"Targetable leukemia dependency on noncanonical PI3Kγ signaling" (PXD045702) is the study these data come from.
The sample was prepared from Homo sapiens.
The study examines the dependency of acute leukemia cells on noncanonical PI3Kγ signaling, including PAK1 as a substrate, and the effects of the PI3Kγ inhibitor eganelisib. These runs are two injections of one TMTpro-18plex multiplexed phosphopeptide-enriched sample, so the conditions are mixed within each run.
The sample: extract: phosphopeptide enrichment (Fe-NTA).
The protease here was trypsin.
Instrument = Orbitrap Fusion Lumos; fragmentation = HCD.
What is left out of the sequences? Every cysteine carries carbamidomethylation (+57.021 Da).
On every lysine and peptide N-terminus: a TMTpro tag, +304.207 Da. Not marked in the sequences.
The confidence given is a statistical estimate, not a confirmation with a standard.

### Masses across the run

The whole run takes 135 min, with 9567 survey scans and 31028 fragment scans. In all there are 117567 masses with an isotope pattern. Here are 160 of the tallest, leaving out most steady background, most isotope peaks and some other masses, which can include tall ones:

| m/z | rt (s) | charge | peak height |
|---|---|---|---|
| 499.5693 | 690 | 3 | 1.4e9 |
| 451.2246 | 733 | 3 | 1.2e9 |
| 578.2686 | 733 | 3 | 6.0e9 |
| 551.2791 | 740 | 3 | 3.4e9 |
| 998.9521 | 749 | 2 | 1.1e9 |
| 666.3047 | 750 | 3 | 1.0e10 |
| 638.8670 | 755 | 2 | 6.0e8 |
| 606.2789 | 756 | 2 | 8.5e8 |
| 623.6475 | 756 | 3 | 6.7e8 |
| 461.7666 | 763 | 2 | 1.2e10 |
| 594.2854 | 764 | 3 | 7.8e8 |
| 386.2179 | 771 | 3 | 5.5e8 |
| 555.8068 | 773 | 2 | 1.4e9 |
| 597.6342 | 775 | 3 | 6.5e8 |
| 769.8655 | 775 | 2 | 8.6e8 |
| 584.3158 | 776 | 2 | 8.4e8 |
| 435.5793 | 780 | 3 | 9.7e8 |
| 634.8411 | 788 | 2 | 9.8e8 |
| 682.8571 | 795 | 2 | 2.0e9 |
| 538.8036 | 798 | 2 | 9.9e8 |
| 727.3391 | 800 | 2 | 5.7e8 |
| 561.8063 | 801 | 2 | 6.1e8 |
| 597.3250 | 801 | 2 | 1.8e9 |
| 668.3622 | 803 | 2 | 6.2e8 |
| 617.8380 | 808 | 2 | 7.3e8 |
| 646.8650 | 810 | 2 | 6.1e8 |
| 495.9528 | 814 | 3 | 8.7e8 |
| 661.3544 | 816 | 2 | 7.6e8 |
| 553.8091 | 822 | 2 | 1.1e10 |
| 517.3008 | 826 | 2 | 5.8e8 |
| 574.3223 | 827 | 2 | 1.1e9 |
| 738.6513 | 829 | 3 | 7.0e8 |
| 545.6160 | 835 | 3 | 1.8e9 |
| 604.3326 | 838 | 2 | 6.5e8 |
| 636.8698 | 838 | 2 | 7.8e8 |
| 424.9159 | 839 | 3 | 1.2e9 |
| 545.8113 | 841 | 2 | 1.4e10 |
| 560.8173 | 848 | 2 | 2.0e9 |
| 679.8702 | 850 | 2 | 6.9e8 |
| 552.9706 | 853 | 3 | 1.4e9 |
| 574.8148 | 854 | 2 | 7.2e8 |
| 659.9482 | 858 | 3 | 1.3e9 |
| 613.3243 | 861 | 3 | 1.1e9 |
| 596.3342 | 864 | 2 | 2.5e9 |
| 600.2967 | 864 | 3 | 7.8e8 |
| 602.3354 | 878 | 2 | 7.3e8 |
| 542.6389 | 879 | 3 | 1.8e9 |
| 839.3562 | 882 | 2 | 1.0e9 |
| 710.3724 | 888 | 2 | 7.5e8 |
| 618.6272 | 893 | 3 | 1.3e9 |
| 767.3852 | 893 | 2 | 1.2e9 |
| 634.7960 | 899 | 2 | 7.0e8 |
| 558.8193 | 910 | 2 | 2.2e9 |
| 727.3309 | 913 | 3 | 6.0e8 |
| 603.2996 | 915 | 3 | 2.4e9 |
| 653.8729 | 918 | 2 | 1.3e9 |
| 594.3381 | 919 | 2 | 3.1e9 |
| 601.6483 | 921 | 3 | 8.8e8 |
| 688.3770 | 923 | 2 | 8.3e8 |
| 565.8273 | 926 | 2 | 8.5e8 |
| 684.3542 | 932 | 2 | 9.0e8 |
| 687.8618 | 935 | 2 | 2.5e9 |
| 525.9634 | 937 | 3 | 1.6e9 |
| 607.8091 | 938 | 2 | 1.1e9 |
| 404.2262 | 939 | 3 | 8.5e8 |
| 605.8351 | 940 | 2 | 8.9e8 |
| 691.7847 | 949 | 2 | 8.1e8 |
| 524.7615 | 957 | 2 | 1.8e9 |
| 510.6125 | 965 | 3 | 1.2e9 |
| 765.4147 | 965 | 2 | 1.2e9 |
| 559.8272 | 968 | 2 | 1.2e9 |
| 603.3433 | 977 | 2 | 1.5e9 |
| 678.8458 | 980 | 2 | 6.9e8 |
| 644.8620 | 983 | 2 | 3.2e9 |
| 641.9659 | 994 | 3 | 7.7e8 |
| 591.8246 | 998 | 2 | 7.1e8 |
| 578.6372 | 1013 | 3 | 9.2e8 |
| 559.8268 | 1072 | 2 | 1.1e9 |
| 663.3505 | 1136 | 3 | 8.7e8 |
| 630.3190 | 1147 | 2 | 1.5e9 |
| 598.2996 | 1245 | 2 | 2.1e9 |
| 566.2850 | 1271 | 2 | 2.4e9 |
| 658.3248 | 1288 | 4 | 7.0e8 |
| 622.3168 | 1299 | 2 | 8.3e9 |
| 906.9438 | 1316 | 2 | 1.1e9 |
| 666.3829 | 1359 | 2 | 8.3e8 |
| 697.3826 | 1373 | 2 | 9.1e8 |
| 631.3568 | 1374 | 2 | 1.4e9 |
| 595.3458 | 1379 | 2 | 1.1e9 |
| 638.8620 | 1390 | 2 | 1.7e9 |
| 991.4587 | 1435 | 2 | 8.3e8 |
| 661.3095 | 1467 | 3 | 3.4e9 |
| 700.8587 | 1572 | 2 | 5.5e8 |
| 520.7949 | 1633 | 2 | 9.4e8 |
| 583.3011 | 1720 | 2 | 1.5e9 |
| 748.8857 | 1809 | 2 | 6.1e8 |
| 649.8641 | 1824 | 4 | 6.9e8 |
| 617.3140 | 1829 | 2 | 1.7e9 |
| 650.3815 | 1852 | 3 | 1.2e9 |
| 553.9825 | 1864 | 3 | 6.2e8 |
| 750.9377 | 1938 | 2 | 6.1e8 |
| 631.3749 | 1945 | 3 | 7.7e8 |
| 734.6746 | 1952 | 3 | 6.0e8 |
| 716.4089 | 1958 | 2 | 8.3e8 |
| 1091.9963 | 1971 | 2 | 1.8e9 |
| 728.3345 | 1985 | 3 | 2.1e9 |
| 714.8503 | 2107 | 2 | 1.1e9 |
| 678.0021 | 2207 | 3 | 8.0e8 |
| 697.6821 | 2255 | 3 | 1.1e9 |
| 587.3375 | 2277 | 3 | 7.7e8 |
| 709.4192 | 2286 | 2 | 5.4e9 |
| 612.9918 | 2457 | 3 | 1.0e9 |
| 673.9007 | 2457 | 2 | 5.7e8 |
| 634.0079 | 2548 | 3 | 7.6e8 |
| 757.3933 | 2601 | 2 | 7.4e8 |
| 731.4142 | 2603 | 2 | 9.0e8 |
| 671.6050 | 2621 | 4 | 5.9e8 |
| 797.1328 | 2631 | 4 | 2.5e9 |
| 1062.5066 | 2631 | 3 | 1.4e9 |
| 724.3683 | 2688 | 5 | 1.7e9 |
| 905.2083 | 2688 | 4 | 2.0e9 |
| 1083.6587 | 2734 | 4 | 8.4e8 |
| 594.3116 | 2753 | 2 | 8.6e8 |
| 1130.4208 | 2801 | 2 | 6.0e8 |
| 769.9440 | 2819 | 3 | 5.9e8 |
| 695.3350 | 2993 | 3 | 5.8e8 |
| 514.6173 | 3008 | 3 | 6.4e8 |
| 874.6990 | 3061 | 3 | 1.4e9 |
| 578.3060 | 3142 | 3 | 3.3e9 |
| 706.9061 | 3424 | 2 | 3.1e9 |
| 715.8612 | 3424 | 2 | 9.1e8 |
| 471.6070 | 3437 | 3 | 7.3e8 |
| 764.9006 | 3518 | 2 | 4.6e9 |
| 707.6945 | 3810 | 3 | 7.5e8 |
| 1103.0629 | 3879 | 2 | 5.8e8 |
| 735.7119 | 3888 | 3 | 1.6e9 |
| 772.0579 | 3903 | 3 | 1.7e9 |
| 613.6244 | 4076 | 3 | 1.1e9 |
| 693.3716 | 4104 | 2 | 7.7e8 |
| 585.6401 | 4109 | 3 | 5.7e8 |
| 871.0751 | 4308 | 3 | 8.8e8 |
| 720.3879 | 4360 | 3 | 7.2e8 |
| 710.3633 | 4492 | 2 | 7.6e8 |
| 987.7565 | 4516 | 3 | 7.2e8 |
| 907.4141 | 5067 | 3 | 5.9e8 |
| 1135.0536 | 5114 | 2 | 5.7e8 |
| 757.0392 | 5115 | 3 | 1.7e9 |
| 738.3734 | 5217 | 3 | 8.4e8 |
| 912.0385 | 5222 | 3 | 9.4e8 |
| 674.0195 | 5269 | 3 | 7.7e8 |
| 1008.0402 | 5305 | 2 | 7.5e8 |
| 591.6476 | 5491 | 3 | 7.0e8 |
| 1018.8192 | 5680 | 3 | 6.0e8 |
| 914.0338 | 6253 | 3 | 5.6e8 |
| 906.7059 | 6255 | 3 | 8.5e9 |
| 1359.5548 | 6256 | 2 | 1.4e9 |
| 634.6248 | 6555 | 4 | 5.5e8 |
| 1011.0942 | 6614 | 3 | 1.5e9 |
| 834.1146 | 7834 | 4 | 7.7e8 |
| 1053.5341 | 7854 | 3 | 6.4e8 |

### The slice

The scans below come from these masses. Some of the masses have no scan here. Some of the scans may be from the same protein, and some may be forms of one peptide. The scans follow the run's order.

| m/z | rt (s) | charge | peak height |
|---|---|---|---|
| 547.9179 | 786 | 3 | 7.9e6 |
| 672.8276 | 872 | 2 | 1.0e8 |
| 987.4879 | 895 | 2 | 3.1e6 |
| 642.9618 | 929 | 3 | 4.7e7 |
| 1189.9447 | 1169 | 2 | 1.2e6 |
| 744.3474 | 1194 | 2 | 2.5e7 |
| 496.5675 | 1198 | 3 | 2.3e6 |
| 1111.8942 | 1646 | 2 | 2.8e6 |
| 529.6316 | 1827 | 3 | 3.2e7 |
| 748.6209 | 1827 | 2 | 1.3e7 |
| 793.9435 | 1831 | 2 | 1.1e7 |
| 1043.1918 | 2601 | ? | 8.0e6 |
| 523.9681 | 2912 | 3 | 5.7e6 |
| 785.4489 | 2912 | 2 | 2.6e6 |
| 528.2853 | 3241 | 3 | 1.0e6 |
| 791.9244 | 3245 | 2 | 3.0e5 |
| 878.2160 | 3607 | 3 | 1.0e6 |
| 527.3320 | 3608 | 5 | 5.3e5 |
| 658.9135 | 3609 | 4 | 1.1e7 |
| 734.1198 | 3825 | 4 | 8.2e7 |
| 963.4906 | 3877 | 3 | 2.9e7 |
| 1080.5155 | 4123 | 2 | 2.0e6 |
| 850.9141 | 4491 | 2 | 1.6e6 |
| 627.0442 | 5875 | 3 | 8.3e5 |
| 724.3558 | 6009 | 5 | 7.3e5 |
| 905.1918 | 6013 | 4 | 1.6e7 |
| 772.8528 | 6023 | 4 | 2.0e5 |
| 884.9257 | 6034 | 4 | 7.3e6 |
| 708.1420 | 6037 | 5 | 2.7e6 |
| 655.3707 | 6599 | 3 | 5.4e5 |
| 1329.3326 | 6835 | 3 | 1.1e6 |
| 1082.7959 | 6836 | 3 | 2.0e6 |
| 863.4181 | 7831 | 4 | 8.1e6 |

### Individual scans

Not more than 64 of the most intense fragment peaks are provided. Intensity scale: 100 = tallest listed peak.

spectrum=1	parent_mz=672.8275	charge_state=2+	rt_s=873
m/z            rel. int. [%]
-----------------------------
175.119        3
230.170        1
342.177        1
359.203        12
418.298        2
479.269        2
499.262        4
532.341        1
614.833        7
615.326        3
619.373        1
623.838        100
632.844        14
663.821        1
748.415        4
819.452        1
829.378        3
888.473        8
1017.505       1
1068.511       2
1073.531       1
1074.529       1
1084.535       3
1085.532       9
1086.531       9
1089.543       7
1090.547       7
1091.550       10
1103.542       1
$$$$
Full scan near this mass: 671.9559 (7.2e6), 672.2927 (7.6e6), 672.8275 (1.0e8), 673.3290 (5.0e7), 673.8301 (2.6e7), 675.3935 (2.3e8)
Proposed sequence: LNSEAS[Phospho]PSR
Probability: 0.99
Source protein: Chromatin assembly factor 1 subunit A (CHAF1A, Q13111)
Fragment annotation: 175.119 = y1, 359.203 = y3, 418.298 = b1, 532.341 = b2, 619.373 = b3, 748.415 = b4, 819.452 = b5, 342.177 = y3-NH3, 499.262 = y5-H3PO4, 829.378 = y8-H3PO4, 888.473 = b6-H3PO4, 623.838 = precursor-H3PO4^2, 663.821 = precursor-H2O^2

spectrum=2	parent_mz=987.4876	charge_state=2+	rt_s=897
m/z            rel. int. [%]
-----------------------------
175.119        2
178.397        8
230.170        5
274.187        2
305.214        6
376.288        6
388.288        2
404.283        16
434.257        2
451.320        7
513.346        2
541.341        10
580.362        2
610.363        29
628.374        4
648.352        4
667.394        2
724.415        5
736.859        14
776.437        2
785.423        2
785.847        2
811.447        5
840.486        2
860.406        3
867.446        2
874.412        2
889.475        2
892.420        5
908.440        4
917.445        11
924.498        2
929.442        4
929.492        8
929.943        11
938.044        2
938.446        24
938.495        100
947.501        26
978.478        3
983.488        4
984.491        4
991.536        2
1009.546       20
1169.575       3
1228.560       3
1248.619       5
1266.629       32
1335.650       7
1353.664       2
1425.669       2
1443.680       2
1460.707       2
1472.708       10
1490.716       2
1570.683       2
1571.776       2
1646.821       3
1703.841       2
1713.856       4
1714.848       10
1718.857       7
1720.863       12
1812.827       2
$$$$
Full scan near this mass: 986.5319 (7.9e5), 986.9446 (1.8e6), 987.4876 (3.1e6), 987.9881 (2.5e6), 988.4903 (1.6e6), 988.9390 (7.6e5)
Proposed sequence: VHS[Phospho]PCPTSGSEK
Probability: 0.99
Source protein: RNA-binding region-containing protein 3 (RNPC3, Q96LT9)
Fragment annotation: 451.320 = y1, 580.362 = y2, 667.394 = y3, 724.415 = y4, 811.447 = y5, 1009.546 = y7, 1169.575 = y8, 1266.629 = y9, 1570.683 = y11, 785.847 = y11^2, 404.283 = b1, 541.341 = b2, 991.536 = y7-H2O, 1248.619 = y9-H2O, 1335.650 = y10-H3PO4, 1472.708 = y11-H3PO4, 736.859 = y11-H3PO4^2, 610.363 = b3-H3PO4, 867.446 = b5-H3PO4, 1425.669 = b11-H3PO4, 376.288 = a1, 513.346 = a2, 938.495 = precursor-H3PO4^2, 978.478 = precursor-H2O^2, 305.214 = tag ion

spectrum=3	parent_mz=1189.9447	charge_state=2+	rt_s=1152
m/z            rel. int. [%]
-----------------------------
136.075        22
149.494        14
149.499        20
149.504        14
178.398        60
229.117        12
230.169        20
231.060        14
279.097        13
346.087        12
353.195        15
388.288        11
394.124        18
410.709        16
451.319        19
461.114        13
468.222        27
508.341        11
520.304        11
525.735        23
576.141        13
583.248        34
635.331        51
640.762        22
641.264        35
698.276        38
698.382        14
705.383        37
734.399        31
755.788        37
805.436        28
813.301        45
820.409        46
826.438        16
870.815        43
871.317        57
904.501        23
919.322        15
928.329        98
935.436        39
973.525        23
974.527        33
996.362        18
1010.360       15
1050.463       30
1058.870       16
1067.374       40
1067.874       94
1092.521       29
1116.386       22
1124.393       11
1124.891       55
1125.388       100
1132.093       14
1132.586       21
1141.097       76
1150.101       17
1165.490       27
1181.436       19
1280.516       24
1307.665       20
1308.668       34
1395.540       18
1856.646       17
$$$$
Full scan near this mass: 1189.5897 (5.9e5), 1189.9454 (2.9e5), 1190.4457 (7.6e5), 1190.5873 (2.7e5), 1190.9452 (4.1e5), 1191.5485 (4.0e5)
Proposed sequence: REDDDDDDDDDDDYDNL
Probability: 0.99
Source protein: Transcription initiation factor TFIID subunit 9 (TAF9, Q16594)
Fragment annotation: 705.383 = b3, 820.409 = b4, 935.436 = b5, 1050.463 = b6, 1165.490 = b7, 1280.516 = b8, 640.762 = b8^2, 1395.540 = b9, 698.276 = b9^2, 755.788 = b10^2, 813.301 = b11^2, 870.815 = b12^2, 928.329 = b13^2, 1067.374 = b15^2, 1124.393 = b16^2, 229.117 = y2-NH3, 919.322 = b13-H2O^2, 1181.436 = precursor-NH3^2, 346.087 = DDD internal, 394.124 = DDY internal, 461.114 = DDDD internal, 136.075 = immonium Y, 871.317 = b12^2 M+1, 1067.874 = b15^2 M+1

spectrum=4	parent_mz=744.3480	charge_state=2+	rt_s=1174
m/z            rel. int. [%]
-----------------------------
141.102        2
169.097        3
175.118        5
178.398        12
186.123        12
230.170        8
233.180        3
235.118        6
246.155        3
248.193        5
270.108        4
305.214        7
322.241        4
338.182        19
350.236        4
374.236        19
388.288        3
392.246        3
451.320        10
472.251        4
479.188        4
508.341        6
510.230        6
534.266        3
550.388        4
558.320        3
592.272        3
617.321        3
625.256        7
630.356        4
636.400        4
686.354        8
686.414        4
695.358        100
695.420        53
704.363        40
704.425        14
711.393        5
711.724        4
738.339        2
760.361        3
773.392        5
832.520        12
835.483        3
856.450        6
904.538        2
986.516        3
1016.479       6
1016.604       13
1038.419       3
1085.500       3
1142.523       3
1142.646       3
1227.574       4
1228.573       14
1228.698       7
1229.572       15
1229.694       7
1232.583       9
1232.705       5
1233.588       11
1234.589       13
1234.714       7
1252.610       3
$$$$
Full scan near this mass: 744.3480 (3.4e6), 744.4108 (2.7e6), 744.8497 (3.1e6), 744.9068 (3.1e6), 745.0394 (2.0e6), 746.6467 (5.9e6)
Proposed sequence: S[Phospho]CPELTSGPR
Probability: 0.90
Source protein: Chromatin assembly factor 1 subunit A (CHAF1A, Q13111)
Fragment annotation: 175.118 = y1, 630.356 = y6, 856.450 = y8, 1016.479 = y9, 534.266 = b2-H3PO4, 760.361 = b4-H3PO4, 695.358 = precursor-H3PO4^2, 305.214 = tag ion

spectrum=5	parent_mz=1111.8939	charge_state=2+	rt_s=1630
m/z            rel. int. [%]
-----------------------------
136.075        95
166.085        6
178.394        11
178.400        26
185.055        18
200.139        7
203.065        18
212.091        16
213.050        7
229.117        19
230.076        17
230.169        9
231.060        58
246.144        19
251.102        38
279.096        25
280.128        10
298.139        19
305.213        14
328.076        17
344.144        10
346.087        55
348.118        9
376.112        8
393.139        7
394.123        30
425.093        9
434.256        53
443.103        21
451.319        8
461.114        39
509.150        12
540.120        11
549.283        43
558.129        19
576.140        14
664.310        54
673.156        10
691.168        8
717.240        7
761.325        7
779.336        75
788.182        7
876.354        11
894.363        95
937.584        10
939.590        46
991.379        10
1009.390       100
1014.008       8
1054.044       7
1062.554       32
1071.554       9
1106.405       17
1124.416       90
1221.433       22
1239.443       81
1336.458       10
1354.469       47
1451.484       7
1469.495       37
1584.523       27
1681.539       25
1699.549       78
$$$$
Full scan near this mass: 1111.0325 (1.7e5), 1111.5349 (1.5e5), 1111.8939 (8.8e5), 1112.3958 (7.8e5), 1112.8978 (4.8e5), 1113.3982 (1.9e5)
Compared with scan 3, the neutral mass is about 156.10 Da lighter. Shifted by that mass: scan 3's b3 to 549.283 (b2 here), b4 to 664.310 (b3 here), b5 to 779.336 (b4 here), b6 to 894.363 (b5 here), b7 to 1009.390 (b6 here).
Proposed sequence: EDDDDDDDDDDDYDNL
Probability: 0.99
Source protein: Transcription initiation factor TFIID subunit 9 (TAF9, Q16594)
Fragment annotation: 246.144 = y2, 434.256 = b1, 549.283 = b2, 664.310 = b3, 779.336 = b4, 894.363 = b5, 1009.390 = b6, 1124.416 = b7, 1239.443 = b8, 1354.469 = b9, 1469.495 = b10, 1584.523 = b11, 1699.549 = b12, 229.117 = y2-NH3, 344.144 = y3-NH3, 761.325 = b4-H2O, 876.354 = b5-H2O, 991.379 = b6-H2O, 1106.405 = b7-H2O, 1221.433 = b8-H2O, 1336.458 = b9-H2O, 1451.484 = b10-H2O, 1681.539 = b12-H2O, 203.065 = DD-CO internal, 230.076 = DN internal, 231.060 = DD internal, 251.102 = DY-CO internal, 279.096 = DY internal, 346.087 = DDD internal, 393.139 = YDN internal, 394.123 = DDY internal, 461.114 = DDDD internal, 509.150 = DDDY internal, 136.075 = immonium Y, 305.213 = tag ion

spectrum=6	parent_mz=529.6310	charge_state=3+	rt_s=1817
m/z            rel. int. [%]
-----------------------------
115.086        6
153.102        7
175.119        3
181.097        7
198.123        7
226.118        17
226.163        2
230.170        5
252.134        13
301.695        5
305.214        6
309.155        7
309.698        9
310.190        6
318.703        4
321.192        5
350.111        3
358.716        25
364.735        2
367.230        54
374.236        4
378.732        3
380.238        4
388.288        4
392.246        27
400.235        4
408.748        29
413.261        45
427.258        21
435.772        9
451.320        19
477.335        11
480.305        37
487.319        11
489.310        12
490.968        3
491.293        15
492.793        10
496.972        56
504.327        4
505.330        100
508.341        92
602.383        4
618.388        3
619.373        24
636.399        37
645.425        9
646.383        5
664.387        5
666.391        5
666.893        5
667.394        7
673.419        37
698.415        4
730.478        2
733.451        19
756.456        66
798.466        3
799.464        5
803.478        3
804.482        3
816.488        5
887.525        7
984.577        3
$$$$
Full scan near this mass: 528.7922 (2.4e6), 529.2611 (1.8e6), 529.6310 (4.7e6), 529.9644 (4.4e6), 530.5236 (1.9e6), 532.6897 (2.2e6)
Proposed sequence: SLPAT[Phospho]PQGK
Probability: 0.99
Source protein: Chromatin assembly factor 1 subunit A (CHAF1A, Q13111)
Fragment annotation: 451.320 = y1, 226.163 = y1^2, 508.341 = y2, 636.399 = y3, 318.703 = y3^2, 733.451 = y4, 367.230 = y4^2, 392.246 = b1, 505.330 = b2, 602.383 = b3, 673.419 = b4, 618.388 = y3-H2O, 619.373 = y3-NH3, 310.190 = y3-NH3^2, 358.716 = y4-NH3^2, 816.488 = y5-H3PO4, 408.748 = y5-H3PO4^2, 887.525 = y6-H3PO4, 984.577 = y7-H3PO4, 492.793 = y7-H3PO4^2, 487.319 = b2-H2O, 756.456 = b5-H3PO4, 477.335 = a2, 645.425 = a4, 496.972 = precursor-H3PO4^3, 198.123 = PQ-CO internal, 226.118 = PQ internal, 350.111 = PAT[Phospho] internal, 305.214 = tag ion

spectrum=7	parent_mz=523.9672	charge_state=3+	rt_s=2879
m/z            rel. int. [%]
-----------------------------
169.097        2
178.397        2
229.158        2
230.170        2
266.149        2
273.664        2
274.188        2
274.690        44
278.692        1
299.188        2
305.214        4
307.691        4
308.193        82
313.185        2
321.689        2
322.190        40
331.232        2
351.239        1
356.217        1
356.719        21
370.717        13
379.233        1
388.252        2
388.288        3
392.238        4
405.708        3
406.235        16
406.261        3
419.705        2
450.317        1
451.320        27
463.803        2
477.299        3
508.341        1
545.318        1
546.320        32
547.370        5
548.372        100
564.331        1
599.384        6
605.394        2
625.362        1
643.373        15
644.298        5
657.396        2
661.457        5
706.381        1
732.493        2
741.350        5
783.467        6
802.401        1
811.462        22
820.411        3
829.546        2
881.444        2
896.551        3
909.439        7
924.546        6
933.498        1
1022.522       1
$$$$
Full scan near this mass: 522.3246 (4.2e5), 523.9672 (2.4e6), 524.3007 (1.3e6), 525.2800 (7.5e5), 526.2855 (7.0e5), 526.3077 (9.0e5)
Proposed sequence: TAS[Phospho]PPALPK
Probability: 0.99
Source protein: PR domain zinc finger protein 2 (PRDM2, Q13029)
Fragment annotation: 451.320 = y1, 548.372 = y2, 274.690 = y2^2, 661.457 = y3, 331.232 = y3^2, 732.493 = y4, 829.546 = y5, 463.803 = y6^2, 406.261 = b1, 477.299 = b2, 644.298 = b3, 741.350 = b4, 909.439 = b6, 1022.522 = b7, 546.320 = b3-H3PO4, 643.373 = b4-H3PO4, 811.462 = b6-H3PO4, 924.546 = b7-H3PO4, 881.444 = a6, 169.097 = PA internal, 266.149 = PPA internal, 379.233 = PPAL internal, 305.214 = tag ion

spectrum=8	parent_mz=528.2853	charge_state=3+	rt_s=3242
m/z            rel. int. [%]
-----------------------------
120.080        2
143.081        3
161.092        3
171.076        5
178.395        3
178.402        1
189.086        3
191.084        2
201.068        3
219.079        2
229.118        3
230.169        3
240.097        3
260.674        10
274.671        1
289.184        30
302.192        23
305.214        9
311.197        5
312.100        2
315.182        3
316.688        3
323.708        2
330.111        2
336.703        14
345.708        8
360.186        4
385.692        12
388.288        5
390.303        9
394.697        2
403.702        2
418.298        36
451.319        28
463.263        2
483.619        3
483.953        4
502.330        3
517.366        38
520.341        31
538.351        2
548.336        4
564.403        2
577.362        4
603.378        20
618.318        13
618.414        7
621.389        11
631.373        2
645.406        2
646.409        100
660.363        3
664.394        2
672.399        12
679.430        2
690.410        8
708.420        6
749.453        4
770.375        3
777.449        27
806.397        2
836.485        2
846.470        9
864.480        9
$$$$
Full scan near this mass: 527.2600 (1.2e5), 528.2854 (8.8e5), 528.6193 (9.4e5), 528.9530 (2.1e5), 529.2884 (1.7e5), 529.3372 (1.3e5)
Proposed sequence: IVEMSTS[Phospho]K
Probability: 0.99
Source protein: Eukaryotic translation initiation factor 5A-1 (EIF5A, P63241) (or a close relative)
Fragment annotation: 451.319 = y1, 618.318 = y2, 360.186 = y3^2, 806.397 = y4, 403.702 = y4^2, 418.298 = b1, 517.366 = b2, 646.409 = b3, 777.449 = b4, 864.480 = b5, 520.341 = y2-H3PO4, 260.674 = y2-H3PO4^2, 621.389 = y3-H3PO4, 311.197 = y3-H3PO4^2, 708.420 = y4-H3PO4, 394.697 = y4-H2O^2, 846.470 = b5-H2O, 390.303 = a1, 618.414 = a3, 749.453 = a4, 836.485 = a5, 161.092 = ST-CO internal, 171.076 = ST-H2O internal, 189.086 = ST internal, 191.084 = MS-CO internal, 201.068 = MS-H2O internal, 219.079 = MS internal, 229.118 = VE internal, 305.214 = tag ion

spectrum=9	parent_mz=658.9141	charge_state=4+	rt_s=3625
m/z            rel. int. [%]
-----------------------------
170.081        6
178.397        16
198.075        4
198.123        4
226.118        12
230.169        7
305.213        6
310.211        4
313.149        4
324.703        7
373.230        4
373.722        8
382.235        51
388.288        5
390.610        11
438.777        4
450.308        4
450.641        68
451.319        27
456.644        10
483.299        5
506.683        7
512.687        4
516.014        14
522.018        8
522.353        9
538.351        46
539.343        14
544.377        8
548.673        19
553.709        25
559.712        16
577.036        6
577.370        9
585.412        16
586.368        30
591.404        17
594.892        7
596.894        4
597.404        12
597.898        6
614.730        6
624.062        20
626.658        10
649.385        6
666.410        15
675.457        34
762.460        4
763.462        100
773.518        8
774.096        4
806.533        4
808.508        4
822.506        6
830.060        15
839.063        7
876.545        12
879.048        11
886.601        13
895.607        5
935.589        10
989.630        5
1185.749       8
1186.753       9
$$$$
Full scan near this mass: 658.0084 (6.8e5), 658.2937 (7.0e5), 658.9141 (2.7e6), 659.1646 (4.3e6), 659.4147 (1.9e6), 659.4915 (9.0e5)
Proposed sequence: KKPT[Phospho]PVLLPQSK
Probability: 0.99
Source protein: Translocation protein SEC63 homolog (SEC63, Q9UGP8)
Fragment annotation: 451.319 = y1, 538.351 = y2, 666.410 = y3, 763.462 = y4, 382.235 = y4^2, 876.545 = y5, 438.777 = y5^2, 989.630 = y6, 1185.749 = y8, 585.412 = b2^2, 390.610 = b2^3, 483.299 = b4^3, 822.506 = b6^2, 548.673 = b6^3, 879.048 = b7^2, 586.368 = b7^3, 935.589 = b8^2, 624.062 = b8^3, 649.385 = y3-NH3, 324.703 = y3-H2O^2, 373.230 = y4-H2O^2, 373.722 = y4-NH3^2, 675.457 = b4-H3PO4^2, 773.518 = b6-H3PO4^2, 830.060 = b7-H3PO4^2, 886.601 = b8-H3PO4^2, 198.123 = PQ-CO internal, 226.118 = PQ internal, 310.211 = PVL internal, 313.149 = PQS internal, 305.213 = tag ion, 1186.753 = y8 M+1

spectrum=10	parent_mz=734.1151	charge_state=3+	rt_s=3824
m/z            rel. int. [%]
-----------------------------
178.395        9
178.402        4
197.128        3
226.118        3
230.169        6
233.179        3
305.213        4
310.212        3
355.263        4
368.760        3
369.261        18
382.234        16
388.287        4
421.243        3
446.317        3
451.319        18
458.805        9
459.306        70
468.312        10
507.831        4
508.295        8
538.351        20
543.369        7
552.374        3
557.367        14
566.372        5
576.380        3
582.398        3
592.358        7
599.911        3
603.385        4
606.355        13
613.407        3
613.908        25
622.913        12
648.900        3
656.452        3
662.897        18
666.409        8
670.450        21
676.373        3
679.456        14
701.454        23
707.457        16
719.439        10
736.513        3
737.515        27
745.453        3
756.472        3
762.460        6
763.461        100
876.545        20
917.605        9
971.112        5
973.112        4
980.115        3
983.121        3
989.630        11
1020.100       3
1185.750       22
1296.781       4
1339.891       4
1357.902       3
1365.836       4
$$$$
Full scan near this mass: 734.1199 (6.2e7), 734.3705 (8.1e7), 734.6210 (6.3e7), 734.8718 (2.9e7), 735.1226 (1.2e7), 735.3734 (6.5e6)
Compared with scan 9, this peptide measures about 432.30 Da lighter. Recurring here: that scan's y1, y2, y3, y4, y4^2, y5, y6 and y8. Moved by the same mass, divided by the ion's charge: scan 9's b2^2 to 369.261 (b1^2 here), b6^2 to 606.355 (b5^2 here), b7^2 to 662.897 (b6^2 here), b8^2 to 719.439 (b7^2 here).
Proposed sequence: KPT[Phospho]PVLLPQSK
Probability: 0.99
Source protein: Translocation protein SEC63 homolog (SEC63, Q9UGP8)
Fragment annotation: 451.319 = y1, 538.351 = y2, 666.409 = y3, 763.461 = y4, 382.234 = y4^2, 876.545 = y5, 989.630 = y6, 1185.750 = y8, 737.515 = b1, 369.261 = b1^2, 508.295 = b3^2, 606.355 = b5^2, 662.897 = b6^2, 719.439 = b7^2, 745.453 = y4-H2O, 1365.836 = y10-H3PO4, 917.605 = b3-H3PO4, 459.306 = b3-H3PO4^2, 507.831 = b4-H3PO4^2, 557.367 = b5-H3PO4^2, 613.908 = b6-H3PO4^2, 1339.891 = b7-H3PO4, 670.450 = b7-H3PO4^2, 701.454 = precursor-H3PO4^3, 197.128 = PV internal, 226.118 = PQ internal, 310.212 = PVL internal, 305.213 = tag ion

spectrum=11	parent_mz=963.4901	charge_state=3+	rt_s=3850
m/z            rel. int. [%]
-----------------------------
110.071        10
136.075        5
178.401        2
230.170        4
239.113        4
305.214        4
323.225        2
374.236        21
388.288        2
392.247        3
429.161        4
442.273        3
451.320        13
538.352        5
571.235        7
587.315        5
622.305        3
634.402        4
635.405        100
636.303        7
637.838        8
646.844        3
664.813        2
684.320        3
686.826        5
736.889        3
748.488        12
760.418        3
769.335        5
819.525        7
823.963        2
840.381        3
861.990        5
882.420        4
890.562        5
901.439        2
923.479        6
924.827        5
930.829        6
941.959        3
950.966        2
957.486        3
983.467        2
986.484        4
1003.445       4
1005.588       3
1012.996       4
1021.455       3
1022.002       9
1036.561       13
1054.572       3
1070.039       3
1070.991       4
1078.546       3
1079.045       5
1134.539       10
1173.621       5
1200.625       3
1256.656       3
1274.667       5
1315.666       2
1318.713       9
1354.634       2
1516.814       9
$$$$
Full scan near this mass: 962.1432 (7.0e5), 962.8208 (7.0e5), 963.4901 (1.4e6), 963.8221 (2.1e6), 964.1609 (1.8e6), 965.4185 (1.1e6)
Proposed sequence: S[Phospho]PSTTYLHTPTPSEDAAIPSK
Probability: 0.60
Also possible: SPS[Phospho]TTYLHTPTPSEDAAIPSK (prob. 0.30); SPST[Phospho]TYLHTPTPSEDAAIPSK (prob. 0.05)
Positional isomers that this scan does not fully resolve.
Source protein: Chromatin assembly factor 1 subunit A (CHAF1A, Q13111)
Fragment annotation, assuming the first: 451.320 = y1, 538.352 = y2, 635.405 = y3, 748.488 = y4, 819.525 = y5, 890.562 = y6, 1005.588 = y7, 1318.713 = y10, 1516.814 = y12, 1021.455 = b6, 1134.539 = b7, 636.303 = b8^2, 686.826 = b9^2, 1070.991 = b17^2, 1200.625 = y20-NH3^2, 760.418 = b5-H3PO4, 840.381 = b5-H2O, 923.479 = b6-H3PO4, 1003.445 = b6-H2O, 1036.561 = b7-H3PO4, 1173.621 = b8-H3PO4, 587.315 = b8-H3PO4^2, 1274.667 = b9-H3PO4, 1354.634 = b9-H2O, 637.838 = b9-H3PO4^2, 736.889 = b11-H3PO4^2, 950.966 = b15-H3PO4^2, 986.484 = b16-H3PO4^2, 1022.002 = b17-H3PO4^2, 1078.546 = b18-H3PO4^2, 930.829 = precursor-H3PO4^3, 957.486 = precursor-H2O^3, 239.113 = HT internal, 429.161 = PSED internal, 571.235 = PSEDAA internal, 110.071 = immonium H, 136.075 = immonium Y, 305.214 = tag ion, 1079.045 = b18-H3PO4^2 M+1

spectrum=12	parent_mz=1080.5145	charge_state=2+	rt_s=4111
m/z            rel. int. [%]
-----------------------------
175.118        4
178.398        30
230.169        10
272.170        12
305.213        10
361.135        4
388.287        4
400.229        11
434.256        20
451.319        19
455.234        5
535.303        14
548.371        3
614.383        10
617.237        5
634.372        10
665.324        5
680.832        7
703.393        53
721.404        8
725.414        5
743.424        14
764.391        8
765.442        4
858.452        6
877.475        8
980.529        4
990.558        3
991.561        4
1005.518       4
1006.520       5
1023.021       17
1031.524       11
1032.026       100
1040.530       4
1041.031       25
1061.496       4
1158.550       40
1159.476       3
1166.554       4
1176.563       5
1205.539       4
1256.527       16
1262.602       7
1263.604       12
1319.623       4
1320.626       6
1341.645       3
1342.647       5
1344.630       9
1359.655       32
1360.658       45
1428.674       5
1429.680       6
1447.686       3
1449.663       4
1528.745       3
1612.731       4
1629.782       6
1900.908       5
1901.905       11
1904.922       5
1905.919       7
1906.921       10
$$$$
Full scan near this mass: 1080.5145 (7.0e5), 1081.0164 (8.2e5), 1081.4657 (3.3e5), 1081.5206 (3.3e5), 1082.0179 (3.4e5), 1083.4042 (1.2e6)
Proposed sequence: ETVS[Phospho]PPCFDEYK
Probability: 0.99
Source protein: PR domain zinc finger protein 2 (PRDM2, Q13029)
Fragment annotation: 451.319 = y1, 614.383 = y2, 743.424 = y3, 858.452 = y4, 1005.518 = y5, 1262.602 = y7, 1359.655 = y8, 434.256 = b1, 535.303 = b2, 634.372 = b3, 725.414 = y3-H2O, 1341.645 = y8-H2O, 1428.674 = y9-H3PO4, 703.393 = b4-H3PO4, 1319.623 = b9-H3PO4, 1031.524 = precursor-H3PO4^2, 617.237 = PPCFD internal, 305.213 = tag ion, 1006.520 = y5 M+1, 1320.626 = b9-H3PO4 M+1, 1342.647 = y8-H2O M+1, 1360.658 = y8 M+1, 1429.680 = y9-H3PO4 M+1

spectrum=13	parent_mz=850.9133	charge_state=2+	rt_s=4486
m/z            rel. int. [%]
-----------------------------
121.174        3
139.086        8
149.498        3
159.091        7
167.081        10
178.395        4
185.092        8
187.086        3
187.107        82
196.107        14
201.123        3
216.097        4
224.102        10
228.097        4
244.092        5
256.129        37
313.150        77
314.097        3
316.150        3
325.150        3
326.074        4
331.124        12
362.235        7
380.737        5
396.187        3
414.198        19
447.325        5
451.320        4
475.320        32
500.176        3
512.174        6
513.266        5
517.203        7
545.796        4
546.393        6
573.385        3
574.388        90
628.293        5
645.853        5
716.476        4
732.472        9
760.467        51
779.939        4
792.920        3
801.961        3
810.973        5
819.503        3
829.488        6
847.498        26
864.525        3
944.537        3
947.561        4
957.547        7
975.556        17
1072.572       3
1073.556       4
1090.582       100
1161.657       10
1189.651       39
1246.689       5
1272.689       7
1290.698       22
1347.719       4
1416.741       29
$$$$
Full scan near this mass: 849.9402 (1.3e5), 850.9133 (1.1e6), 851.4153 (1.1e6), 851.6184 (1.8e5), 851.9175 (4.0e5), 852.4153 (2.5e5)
Proposed sequence: GLVWSQDVTGS[Phospho]PA
Probability: 0.99
Source protein: Isoform 2 of Golgi apparatus protein 1 (GLG1, Q92896-2) (or a close relative)
Fragment annotation: 187.107 = y2, 512.174 = y5, 362.235 = b1, 475.320 = b2, 574.388 = b3, 760.467 = b4, 847.498 = b5, 975.556 = b6, 1090.582 = b7, 1189.651 = b8, 1290.698 = b9, 1347.719 = b10, 256.129 = y3-H3PO4, 313.150 = y4-H3PO4, 414.198 = y5-H3PO4, 513.266 = y6-H3PO4, 628.293 = y7-H3PO4, 829.488 = b5-H2O, 957.547 = b6-H2O, 1072.572 = b7-H2O, 1073.556 = b7-NH3, 1272.689 = b9-H2O, 1416.741 = b11-H3PO4, 447.325 = a2, 546.393 = a3, 732.472 = a4, 819.503 = a5, 947.561 = a6, 1161.657 = a8, 201.123 = VT internal, 216.097 = SQ internal, 244.092 = QD internal, 316.150 = DVT internal, 326.074 = TGS[Phospho] internal, 331.124 = SQD internal, 517.203 = WSQD internal, 159.091 = immonium W

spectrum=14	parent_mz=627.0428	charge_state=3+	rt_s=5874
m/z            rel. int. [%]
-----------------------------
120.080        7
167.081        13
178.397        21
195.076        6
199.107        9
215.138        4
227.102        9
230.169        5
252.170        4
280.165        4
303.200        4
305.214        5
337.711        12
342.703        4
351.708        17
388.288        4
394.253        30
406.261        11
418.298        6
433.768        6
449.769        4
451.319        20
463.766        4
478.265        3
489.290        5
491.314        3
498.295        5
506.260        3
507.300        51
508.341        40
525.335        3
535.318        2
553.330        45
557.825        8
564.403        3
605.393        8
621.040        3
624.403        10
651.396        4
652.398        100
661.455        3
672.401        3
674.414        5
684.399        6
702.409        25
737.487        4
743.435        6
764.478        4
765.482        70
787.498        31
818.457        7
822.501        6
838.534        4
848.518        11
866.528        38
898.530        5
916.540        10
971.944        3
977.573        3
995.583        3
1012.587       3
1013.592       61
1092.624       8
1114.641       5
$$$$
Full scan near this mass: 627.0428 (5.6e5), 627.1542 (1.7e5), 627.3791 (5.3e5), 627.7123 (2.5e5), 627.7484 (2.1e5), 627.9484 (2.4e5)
Proposed sequence: TFVLTPELS[Dehydrated]PGK
Probability: 0.90
Source protein: Mdm2-binding protein (MTBP, Q96DY7)
Fragment annotation: 451.319 = y1, 508.341 = y2, 605.393 = y3, 303.200 = y3^2, 674.414 = y4, 337.711 = y4^2, 787.498 = y5, 394.253 = y5^2, 916.540 = y6, 1013.592 = y7, 507.300 = y7^2, 1114.641 = y8, 557.825 = y8^2, 406.261 = b1, 553.330 = b2, 652.398 = b3, 765.482 = b4, 866.528 = b5, 1092.624 = b7, 491.314 = y2-NH3, 898.530 = y6-H2O, 449.769 = y6-H2O^2, 995.583 = y7-H2O, 498.295 = y7-H2O^2, 535.318 = b2-H2O, 848.518 = b5-H2O, 525.335 = a2, 624.403 = a3, 737.487 = a4, 838.534 = a5, 621.040 = precursor-H2O^3, 167.081 = S[Dehydrated]P internal, 199.107 = TP internal, 215.138 = LT internal, 227.102 = PE internal, 280.165 = LS[Dehydrated]P internal, 506.260 = PELS[Dehydrated]P internal, 120.080 = immonium F, 305.214 = tag ion

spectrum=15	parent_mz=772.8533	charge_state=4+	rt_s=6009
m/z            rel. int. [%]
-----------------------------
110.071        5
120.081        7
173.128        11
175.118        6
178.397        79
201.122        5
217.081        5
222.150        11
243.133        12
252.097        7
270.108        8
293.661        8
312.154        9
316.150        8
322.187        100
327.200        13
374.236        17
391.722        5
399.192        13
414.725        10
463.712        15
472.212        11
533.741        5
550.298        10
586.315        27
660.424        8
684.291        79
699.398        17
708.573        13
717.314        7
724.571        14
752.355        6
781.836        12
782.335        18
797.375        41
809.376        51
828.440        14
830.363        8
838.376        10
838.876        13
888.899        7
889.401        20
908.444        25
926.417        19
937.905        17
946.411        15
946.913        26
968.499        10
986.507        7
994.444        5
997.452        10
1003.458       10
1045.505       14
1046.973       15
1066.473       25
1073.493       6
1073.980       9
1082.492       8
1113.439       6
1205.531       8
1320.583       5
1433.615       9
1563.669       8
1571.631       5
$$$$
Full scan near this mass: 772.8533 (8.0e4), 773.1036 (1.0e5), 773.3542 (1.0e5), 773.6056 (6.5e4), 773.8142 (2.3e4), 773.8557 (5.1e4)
Proposed sequence: S[Phospho]PDLEASLDTLENNCHVGSDIDFR
Probability: 0.99
Source protein: Chromatin assembly factor 1 subunit A (CHAF1A, Q13111)
Fragment annotation: 175.118 = y1, 322.187 = y2, 550.298 = y4, 752.355 = y6, 809.376 = y7, 908.444 = y8, 1045.505 = y9, 1205.531 = y10, 1433.615 = y12, 717.314 = y12^2, 781.836 = y13^2, 838.376 = y14^2, 888.899 = y15^2, 946.411 = y16^2, 472.212 = b1, 684.291 = b3, 797.375 = b4, 926.417 = b5, 997.452 = b6, 937.905 = y16-NH3^2, 994.444 = y17-NH3^2, 586.315 = b3-H3PO4, 699.398 = b4-H3PO4, 828.440 = b5-H3PO4, 986.507 = b7-H3PO4, 1066.473 = b7-H2O, 173.128 = SL-CO internal, 201.122 = SL internal, 217.081 = DT internal, 243.133 = LE internal, 316.150 = SLD internal, 110.071 = immonium H, 120.081 = immonium F, 782.335 = y13^2 M+1, 838.876 = y14^2 M+1, 946.913 = y16^2 M+1

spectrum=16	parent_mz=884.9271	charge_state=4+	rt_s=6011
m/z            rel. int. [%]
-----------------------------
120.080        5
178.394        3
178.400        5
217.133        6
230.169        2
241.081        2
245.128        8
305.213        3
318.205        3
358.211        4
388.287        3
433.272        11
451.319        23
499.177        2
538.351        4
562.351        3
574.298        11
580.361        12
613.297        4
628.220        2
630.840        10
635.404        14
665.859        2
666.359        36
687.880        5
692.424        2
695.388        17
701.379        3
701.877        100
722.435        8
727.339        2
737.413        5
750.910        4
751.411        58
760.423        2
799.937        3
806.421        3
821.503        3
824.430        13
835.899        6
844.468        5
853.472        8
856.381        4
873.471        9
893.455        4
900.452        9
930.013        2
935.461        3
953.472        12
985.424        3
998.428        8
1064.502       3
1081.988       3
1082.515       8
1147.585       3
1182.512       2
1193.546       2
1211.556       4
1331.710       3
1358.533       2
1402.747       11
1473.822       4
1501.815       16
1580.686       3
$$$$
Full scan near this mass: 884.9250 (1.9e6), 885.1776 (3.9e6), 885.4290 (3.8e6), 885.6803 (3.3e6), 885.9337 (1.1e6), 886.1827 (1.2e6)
Proposed sequence: IRAEEEDLAAVPFLAS[Phospho]DNEEEEDEK
Probability: 0.99
Source protein: E3 ubiquitin-protein ligase HERC2 (HERC2, O95714)
Fragment annotation: 451.319 = y1, 580.361 = y2, 695.388 = y3, 824.430 = y4, 953.472 = y5, 1082.515 = y6, 1211.556 = y7, 1147.585 = b7, 574.298 = b7^2, 630.840 = b8^2, 1331.710 = b9, 666.359 = b9^2, 1402.747 = b10, 701.877 = b10^2, 1501.815 = b11, 751.411 = b11^2, 799.937 = b12^2, 873.471 = b13^2, 930.013 = b14^2, 562.351 = y2-H2O, 806.421 = y4-H2O, 935.461 = y5-H2O, 1064.502 = y6-H2O, 1193.546 = y7-H2O, 1580.686 = y11-H3PO4, 1473.822 = a11, 217.133 = PF-CO internal, 245.128 = PF internal, 358.211 = PFL internal, 120.080 = immonium F, 305.213 = tag ion

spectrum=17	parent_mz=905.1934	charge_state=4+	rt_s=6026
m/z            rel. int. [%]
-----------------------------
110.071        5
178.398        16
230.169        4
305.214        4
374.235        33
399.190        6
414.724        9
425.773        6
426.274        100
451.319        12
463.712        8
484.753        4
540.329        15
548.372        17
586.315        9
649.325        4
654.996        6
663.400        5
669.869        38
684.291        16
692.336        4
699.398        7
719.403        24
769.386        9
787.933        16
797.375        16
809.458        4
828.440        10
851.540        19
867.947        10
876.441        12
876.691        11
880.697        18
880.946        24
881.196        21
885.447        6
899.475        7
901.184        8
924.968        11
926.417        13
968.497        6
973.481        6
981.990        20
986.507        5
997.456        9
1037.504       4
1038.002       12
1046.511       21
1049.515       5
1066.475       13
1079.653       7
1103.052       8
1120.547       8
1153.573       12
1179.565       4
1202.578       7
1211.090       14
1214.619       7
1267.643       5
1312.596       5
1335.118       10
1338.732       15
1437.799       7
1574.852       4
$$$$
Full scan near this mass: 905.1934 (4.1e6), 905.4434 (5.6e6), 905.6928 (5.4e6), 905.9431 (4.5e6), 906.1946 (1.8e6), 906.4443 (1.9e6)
Against scan 15, this peptide measures about 529.36 Da heavier. Shared peaks include scan 15's b3, b4, b5 and b6. Shifted by that mass: scan 15's y2 to 851.540 (y4 here), y4 to 1079.653 (y6 here), y7 to 1338.732 (y9 here), y8 to 1437.799 (y10 here), y9 to 1574.852 (y11 here).
Proposed sequence: S[Phospho]PDLEASLDTLENNCHVGSDIDFRPK
Probability: 0.99
Source protein: Chromatin assembly factor 1 subunit A (CHAF1A, Q13111)
Fragment annotation: 451.319 = y1, 548.372 = y2, 851.540 = y4, 426.274 = y4^2, 1079.653 = y6, 540.329 = y6^2, 1338.732 = y9, 669.869 = y9^2, 1437.799 = y10, 719.403 = y10^2, 1574.852 = y11, 787.933 = y11^2, 867.947 = y12^2, 924.968 = y13^2, 981.990 = y14^2, 654.996 = y14^3, 1046.511 = y15^2, 1103.052 = y16^2, 1153.573 = y17^2, 769.386 = y17^3, 1211.090 = y18^2, 1267.643 = y19^2, 1049.515 = y25^3, 684.291 = b3, 797.375 = b4, 926.417 = b5, 997.456 = b6, 1312.596 = b9, 973.481 = y14-NH3^2, 1037.504 = y15-H2O^2, 1038.002 = y15-NH3^2, 1202.578 = y18-NH3^2, 586.315 = b3-H3PO4, 699.398 = b4-H3PO4, 828.440 = b5-H3PO4, 899.475 = b6-H3PO4, 986.507 = b7-H3PO4, 1066.475 = b7-H2O, 1179.565 = b8-H2O, 1214.619 = b9-H3PO4, 1335.118 = b22-H3PO4^2, 880.697 = precursor-H3PO4^4, 110.071 = immonium H, 305.214 = tag ion, 880.946 = precursor-H3PO4^4 M+1, 881.196 = precursor-H3PO4^4 M+2

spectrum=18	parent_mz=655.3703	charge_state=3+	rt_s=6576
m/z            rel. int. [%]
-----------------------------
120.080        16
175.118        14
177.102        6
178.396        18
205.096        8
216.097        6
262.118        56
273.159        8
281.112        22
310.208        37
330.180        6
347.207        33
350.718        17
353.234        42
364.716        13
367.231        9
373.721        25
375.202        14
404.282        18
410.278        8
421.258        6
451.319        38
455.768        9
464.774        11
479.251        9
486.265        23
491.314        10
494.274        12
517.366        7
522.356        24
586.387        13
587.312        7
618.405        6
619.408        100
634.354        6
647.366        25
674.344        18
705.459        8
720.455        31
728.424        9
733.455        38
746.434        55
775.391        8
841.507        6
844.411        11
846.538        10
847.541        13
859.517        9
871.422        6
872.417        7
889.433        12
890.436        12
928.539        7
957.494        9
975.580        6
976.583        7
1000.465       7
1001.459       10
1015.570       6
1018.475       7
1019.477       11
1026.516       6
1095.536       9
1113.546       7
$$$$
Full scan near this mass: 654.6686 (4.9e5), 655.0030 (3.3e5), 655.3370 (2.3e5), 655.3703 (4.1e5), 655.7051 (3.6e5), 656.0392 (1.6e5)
Proposed sequence: SVSS[Phospho]VLSSLTPAK
Probability: 0.55
Also possible: SVS[Phospho]SVLSSLTPAK (prob. 0.40)
Positional isomers that this scan does not fully resolve.
Source protein: Metastasis-associated protein MTA1 (MTA1, Q13330)
Fragment annotation, assuming the first: 451.319 = y1, 522.356 = y2, 619.408 = y3, 310.208 = y3^2, 720.455 = y4, 491.314 = b2, 844.411 = b5, 957.494 = b6, 647.366 = b4-H3PO4, 746.434 = b5-H3PO4, 859.517 = b6-H3PO4, 1026.516 = b7-H2O, 1113.546 = b8-H2O

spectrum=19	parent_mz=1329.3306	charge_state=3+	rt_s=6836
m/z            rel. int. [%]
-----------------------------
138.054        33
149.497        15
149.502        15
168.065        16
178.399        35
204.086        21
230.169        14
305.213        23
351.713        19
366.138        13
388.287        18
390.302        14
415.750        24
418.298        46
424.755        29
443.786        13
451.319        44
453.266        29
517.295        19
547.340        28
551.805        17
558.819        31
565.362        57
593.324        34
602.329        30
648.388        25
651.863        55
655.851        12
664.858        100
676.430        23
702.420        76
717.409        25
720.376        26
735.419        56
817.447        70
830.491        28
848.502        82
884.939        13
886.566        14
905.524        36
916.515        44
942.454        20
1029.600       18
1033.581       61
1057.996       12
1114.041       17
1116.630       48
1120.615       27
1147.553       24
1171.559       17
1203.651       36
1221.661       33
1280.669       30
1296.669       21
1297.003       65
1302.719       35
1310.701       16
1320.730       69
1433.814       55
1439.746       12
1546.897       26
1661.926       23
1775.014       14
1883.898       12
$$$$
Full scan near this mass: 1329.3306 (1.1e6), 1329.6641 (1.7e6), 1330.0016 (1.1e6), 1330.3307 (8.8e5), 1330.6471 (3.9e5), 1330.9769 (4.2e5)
Proposed sequence: IETSIGQSTVIIDLTEDS[Phospho]NEQPDSLVDHNK
Probability: 0.98
Source protein: Chromatin assembly factor 1 subunit A (CHAF1A, Q13111)
Fragment annotation: 451.319 = y1, 565.362 = y2, 702.420 = y3, 351.713 = y3^2, 817.447 = y4, 916.515 = y5, 1029.600 = y6, 1116.630 = y7, 558.819 = y7^2, 664.858 = y9^2, 418.298 = b1, 547.340 = b2, 648.388 = b3, 735.419 = b4, 848.502 = b5, 905.524 = b6, 1033.581 = b7, 1120.615 = b8, 1221.661 = b9, 1320.730 = b10, 1433.814 = b11, 1546.897 = b12, 1661.926 = b13, 1775.014 = b14, 1310.701 = y9-H2O, 655.851 = y9-H2O^2, 1439.746 = y10-NH3, 720.376 = y10-NH3^2, 884.939 = y13-H3PO4^2, 1883.898 = y14-H3PO4, 942.454 = y14-H3PO4^2, 1114.041 = y17-H3PO4^2, 1171.559 = y18-H3PO4^2, 717.409 = b4-H2O, 830.491 = b5-H2O, 1203.651 = b9-H2O, 1302.719 = b10-H2O, 390.302 = a1, 1296.669 = precursor-H3PO4^3, 305.213 = tag ion, 1297.003 = precursor-H3PO4^3 M+1

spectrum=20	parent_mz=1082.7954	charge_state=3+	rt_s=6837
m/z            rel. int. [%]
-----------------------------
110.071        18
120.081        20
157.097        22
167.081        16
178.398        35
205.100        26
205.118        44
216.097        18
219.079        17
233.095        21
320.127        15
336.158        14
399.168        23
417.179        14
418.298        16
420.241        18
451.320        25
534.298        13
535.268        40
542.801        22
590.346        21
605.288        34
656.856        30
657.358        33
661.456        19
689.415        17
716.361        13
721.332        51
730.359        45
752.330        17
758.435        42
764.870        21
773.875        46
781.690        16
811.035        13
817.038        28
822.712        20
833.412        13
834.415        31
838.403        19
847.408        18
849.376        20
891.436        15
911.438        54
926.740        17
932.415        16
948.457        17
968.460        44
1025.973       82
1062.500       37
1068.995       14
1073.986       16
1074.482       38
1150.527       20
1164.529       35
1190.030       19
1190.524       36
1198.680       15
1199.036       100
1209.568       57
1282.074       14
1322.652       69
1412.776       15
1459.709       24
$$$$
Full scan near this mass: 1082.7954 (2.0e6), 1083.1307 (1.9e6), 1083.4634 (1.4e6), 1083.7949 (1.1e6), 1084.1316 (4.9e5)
Proposed sequence: DDGELGGNFLHSFQNDNYS[Phospho]PSMTMSV
Probability: 0.98
Source protein: Single-stranded DNA-binding protein 3 (SSBP3, Q9BWW4)
Fragment annotation: 205.118 = y2, 336.158 = y3, 752.330 = y7, 420.241 = b1, 535.268 = b2, 721.332 = b4, 834.415 = b5, 891.436 = b6, 948.457 = b7, 1062.500 = b8, 1209.568 = b9, 1322.652 = b10, 1459.709 = b11, 730.359 = b11^2, 773.875 = b12^2, 847.408 = b13^2, 911.438 = b14^2, 968.460 = b15^2, 1025.973 = b16^2, 1164.529 = b18^2, 764.870 = b12-H2O^2, 838.403 = b13-H2O^2, 1073.986 = b17-H2O^2, 1074.482 = b17-NH3^2, 1199.036 = b19-H3PO4^2, 205.100 = MT-CO internal, 219.079 = SM internal, 233.095 = MT internal, 320.127 = SMT internal, 417.179 = PSMT internal, 110.071 = immonium H, 120.081 = immonium F

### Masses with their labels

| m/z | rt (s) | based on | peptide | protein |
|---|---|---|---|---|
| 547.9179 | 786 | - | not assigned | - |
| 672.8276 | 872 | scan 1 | LNSEAS[Phospho]PSR | CHAF1A |
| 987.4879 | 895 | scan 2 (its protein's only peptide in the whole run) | VHS[Phospho]PCPTSGSEK | RNPC3 (rests on one peptide) |
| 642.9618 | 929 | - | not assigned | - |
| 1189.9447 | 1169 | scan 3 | REDDDDDDDDDDDYDNL | TAF9 |
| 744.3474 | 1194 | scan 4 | S[Phospho]CPELTSGPR | CHAF1A |
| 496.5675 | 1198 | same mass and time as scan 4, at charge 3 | S[Phospho]CPELTSGPR | CHAF1A |
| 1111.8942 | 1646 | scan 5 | EDDDDDDDDDDDYDNL | TAF9 |
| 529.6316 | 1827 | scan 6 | SLPAT[Phospho]PQGK | CHAF1A |
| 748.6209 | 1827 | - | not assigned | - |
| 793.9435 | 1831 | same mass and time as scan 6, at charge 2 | SLPAT[Phospho]PQGK | CHAF1A |
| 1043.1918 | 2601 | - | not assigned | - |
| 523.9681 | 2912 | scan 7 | TAS[Phospho]PPALPK | PRDM2 |
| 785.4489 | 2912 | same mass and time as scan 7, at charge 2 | TAS[Phospho]PPALPK | PRDM2 |
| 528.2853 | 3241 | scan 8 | IVEMSTS[Phospho]K | EIF5A (or a close relative) |
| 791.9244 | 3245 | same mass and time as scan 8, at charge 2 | IVEMSTS[Phospho]K | EIF5A (or a close relative) |
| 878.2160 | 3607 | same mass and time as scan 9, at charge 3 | KKPT[Phospho]PVLLPQSK | SEC63 |
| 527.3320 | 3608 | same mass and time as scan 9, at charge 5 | KKPT[Phospho]PVLLPQSK | SEC63 |
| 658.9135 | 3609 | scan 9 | KKPT[Phospho]PVLLPQSK | SEC63 |
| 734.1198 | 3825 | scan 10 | KPT[Phospho]PVLLPQSK | SEC63 |
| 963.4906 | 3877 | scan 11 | S[Phospho]PSTTYLHTPTPSEDAAIPSK (site uncertain) | CHAF1A |
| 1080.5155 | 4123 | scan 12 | ETVS[Phospho]PPCFDEYK | PRDM2 |
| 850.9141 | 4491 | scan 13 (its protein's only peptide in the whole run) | GLVWSQDVTGS[Phospho]PA | GLG1 (or a close relative) (rests on one peptide) |
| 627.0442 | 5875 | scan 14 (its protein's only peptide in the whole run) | TFVLTPELS[Dehydrated]PGK | MTBP (rests on one peptide) |
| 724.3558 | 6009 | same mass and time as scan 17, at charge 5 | S[Phospho]PDLEASLDTLENNCHVGSDIDFRPK | CHAF1A |
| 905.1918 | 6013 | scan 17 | S[Phospho]PDLEASLDTLENNCHVGSDIDFRPK | CHAF1A |
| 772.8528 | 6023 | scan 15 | S[Phospho]PDLEASLDTLENNCHVGSDIDFR | CHAF1A |
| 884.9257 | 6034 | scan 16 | IRAEEEDLAAVPFLAS[Phospho]DNEEEEDEK | HERC2 |
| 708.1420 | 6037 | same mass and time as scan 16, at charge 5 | IRAEEEDLAAVPFLAS[Phospho]DNEEEEDEK | HERC2 |
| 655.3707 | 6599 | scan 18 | SVSS[Phospho]VLSSLTPAK (site uncertain) | MTA1 |
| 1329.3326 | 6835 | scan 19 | IETSIGQSTVIIDLTEDS[Phospho]NEQPDSLVDHNK | CHAF1A |
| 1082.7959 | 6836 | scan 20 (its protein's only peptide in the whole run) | DDGELGGNFLHSFQNDNYS[Phospho]PSMTMSV | SSBP3 (rests on one peptide) |
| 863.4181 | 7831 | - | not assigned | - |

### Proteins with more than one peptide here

- Scans 1, 4, 6, 11, 15, 17 and 19: 7 peptides of Chromatin assembly factor 1 subunit A (CHAF1A, Q13111). These scans cover residues 65-90, 106-144, 206-215, 255-263 and 775-795 of its 956 residues.
- Scans 3 and 5: 2 peptides of Transcription initiation factor TFIID subunit 9 (TAF9, Q16594). These scans cover residues 248-264 of its 264 residues.
- Scans 7 and 12: 2 peptides of PR domain zinc finger protein 2 (PRDM2, Q13029). These scans cover residues 641-649 and 793-804 of its 1718 residues.
- Scans 9 and 10: 2 peptides of Translocation protein SEC63 homolog (SEC63, Q9UGP8). These scans cover residues 534-545 of its 760 residues.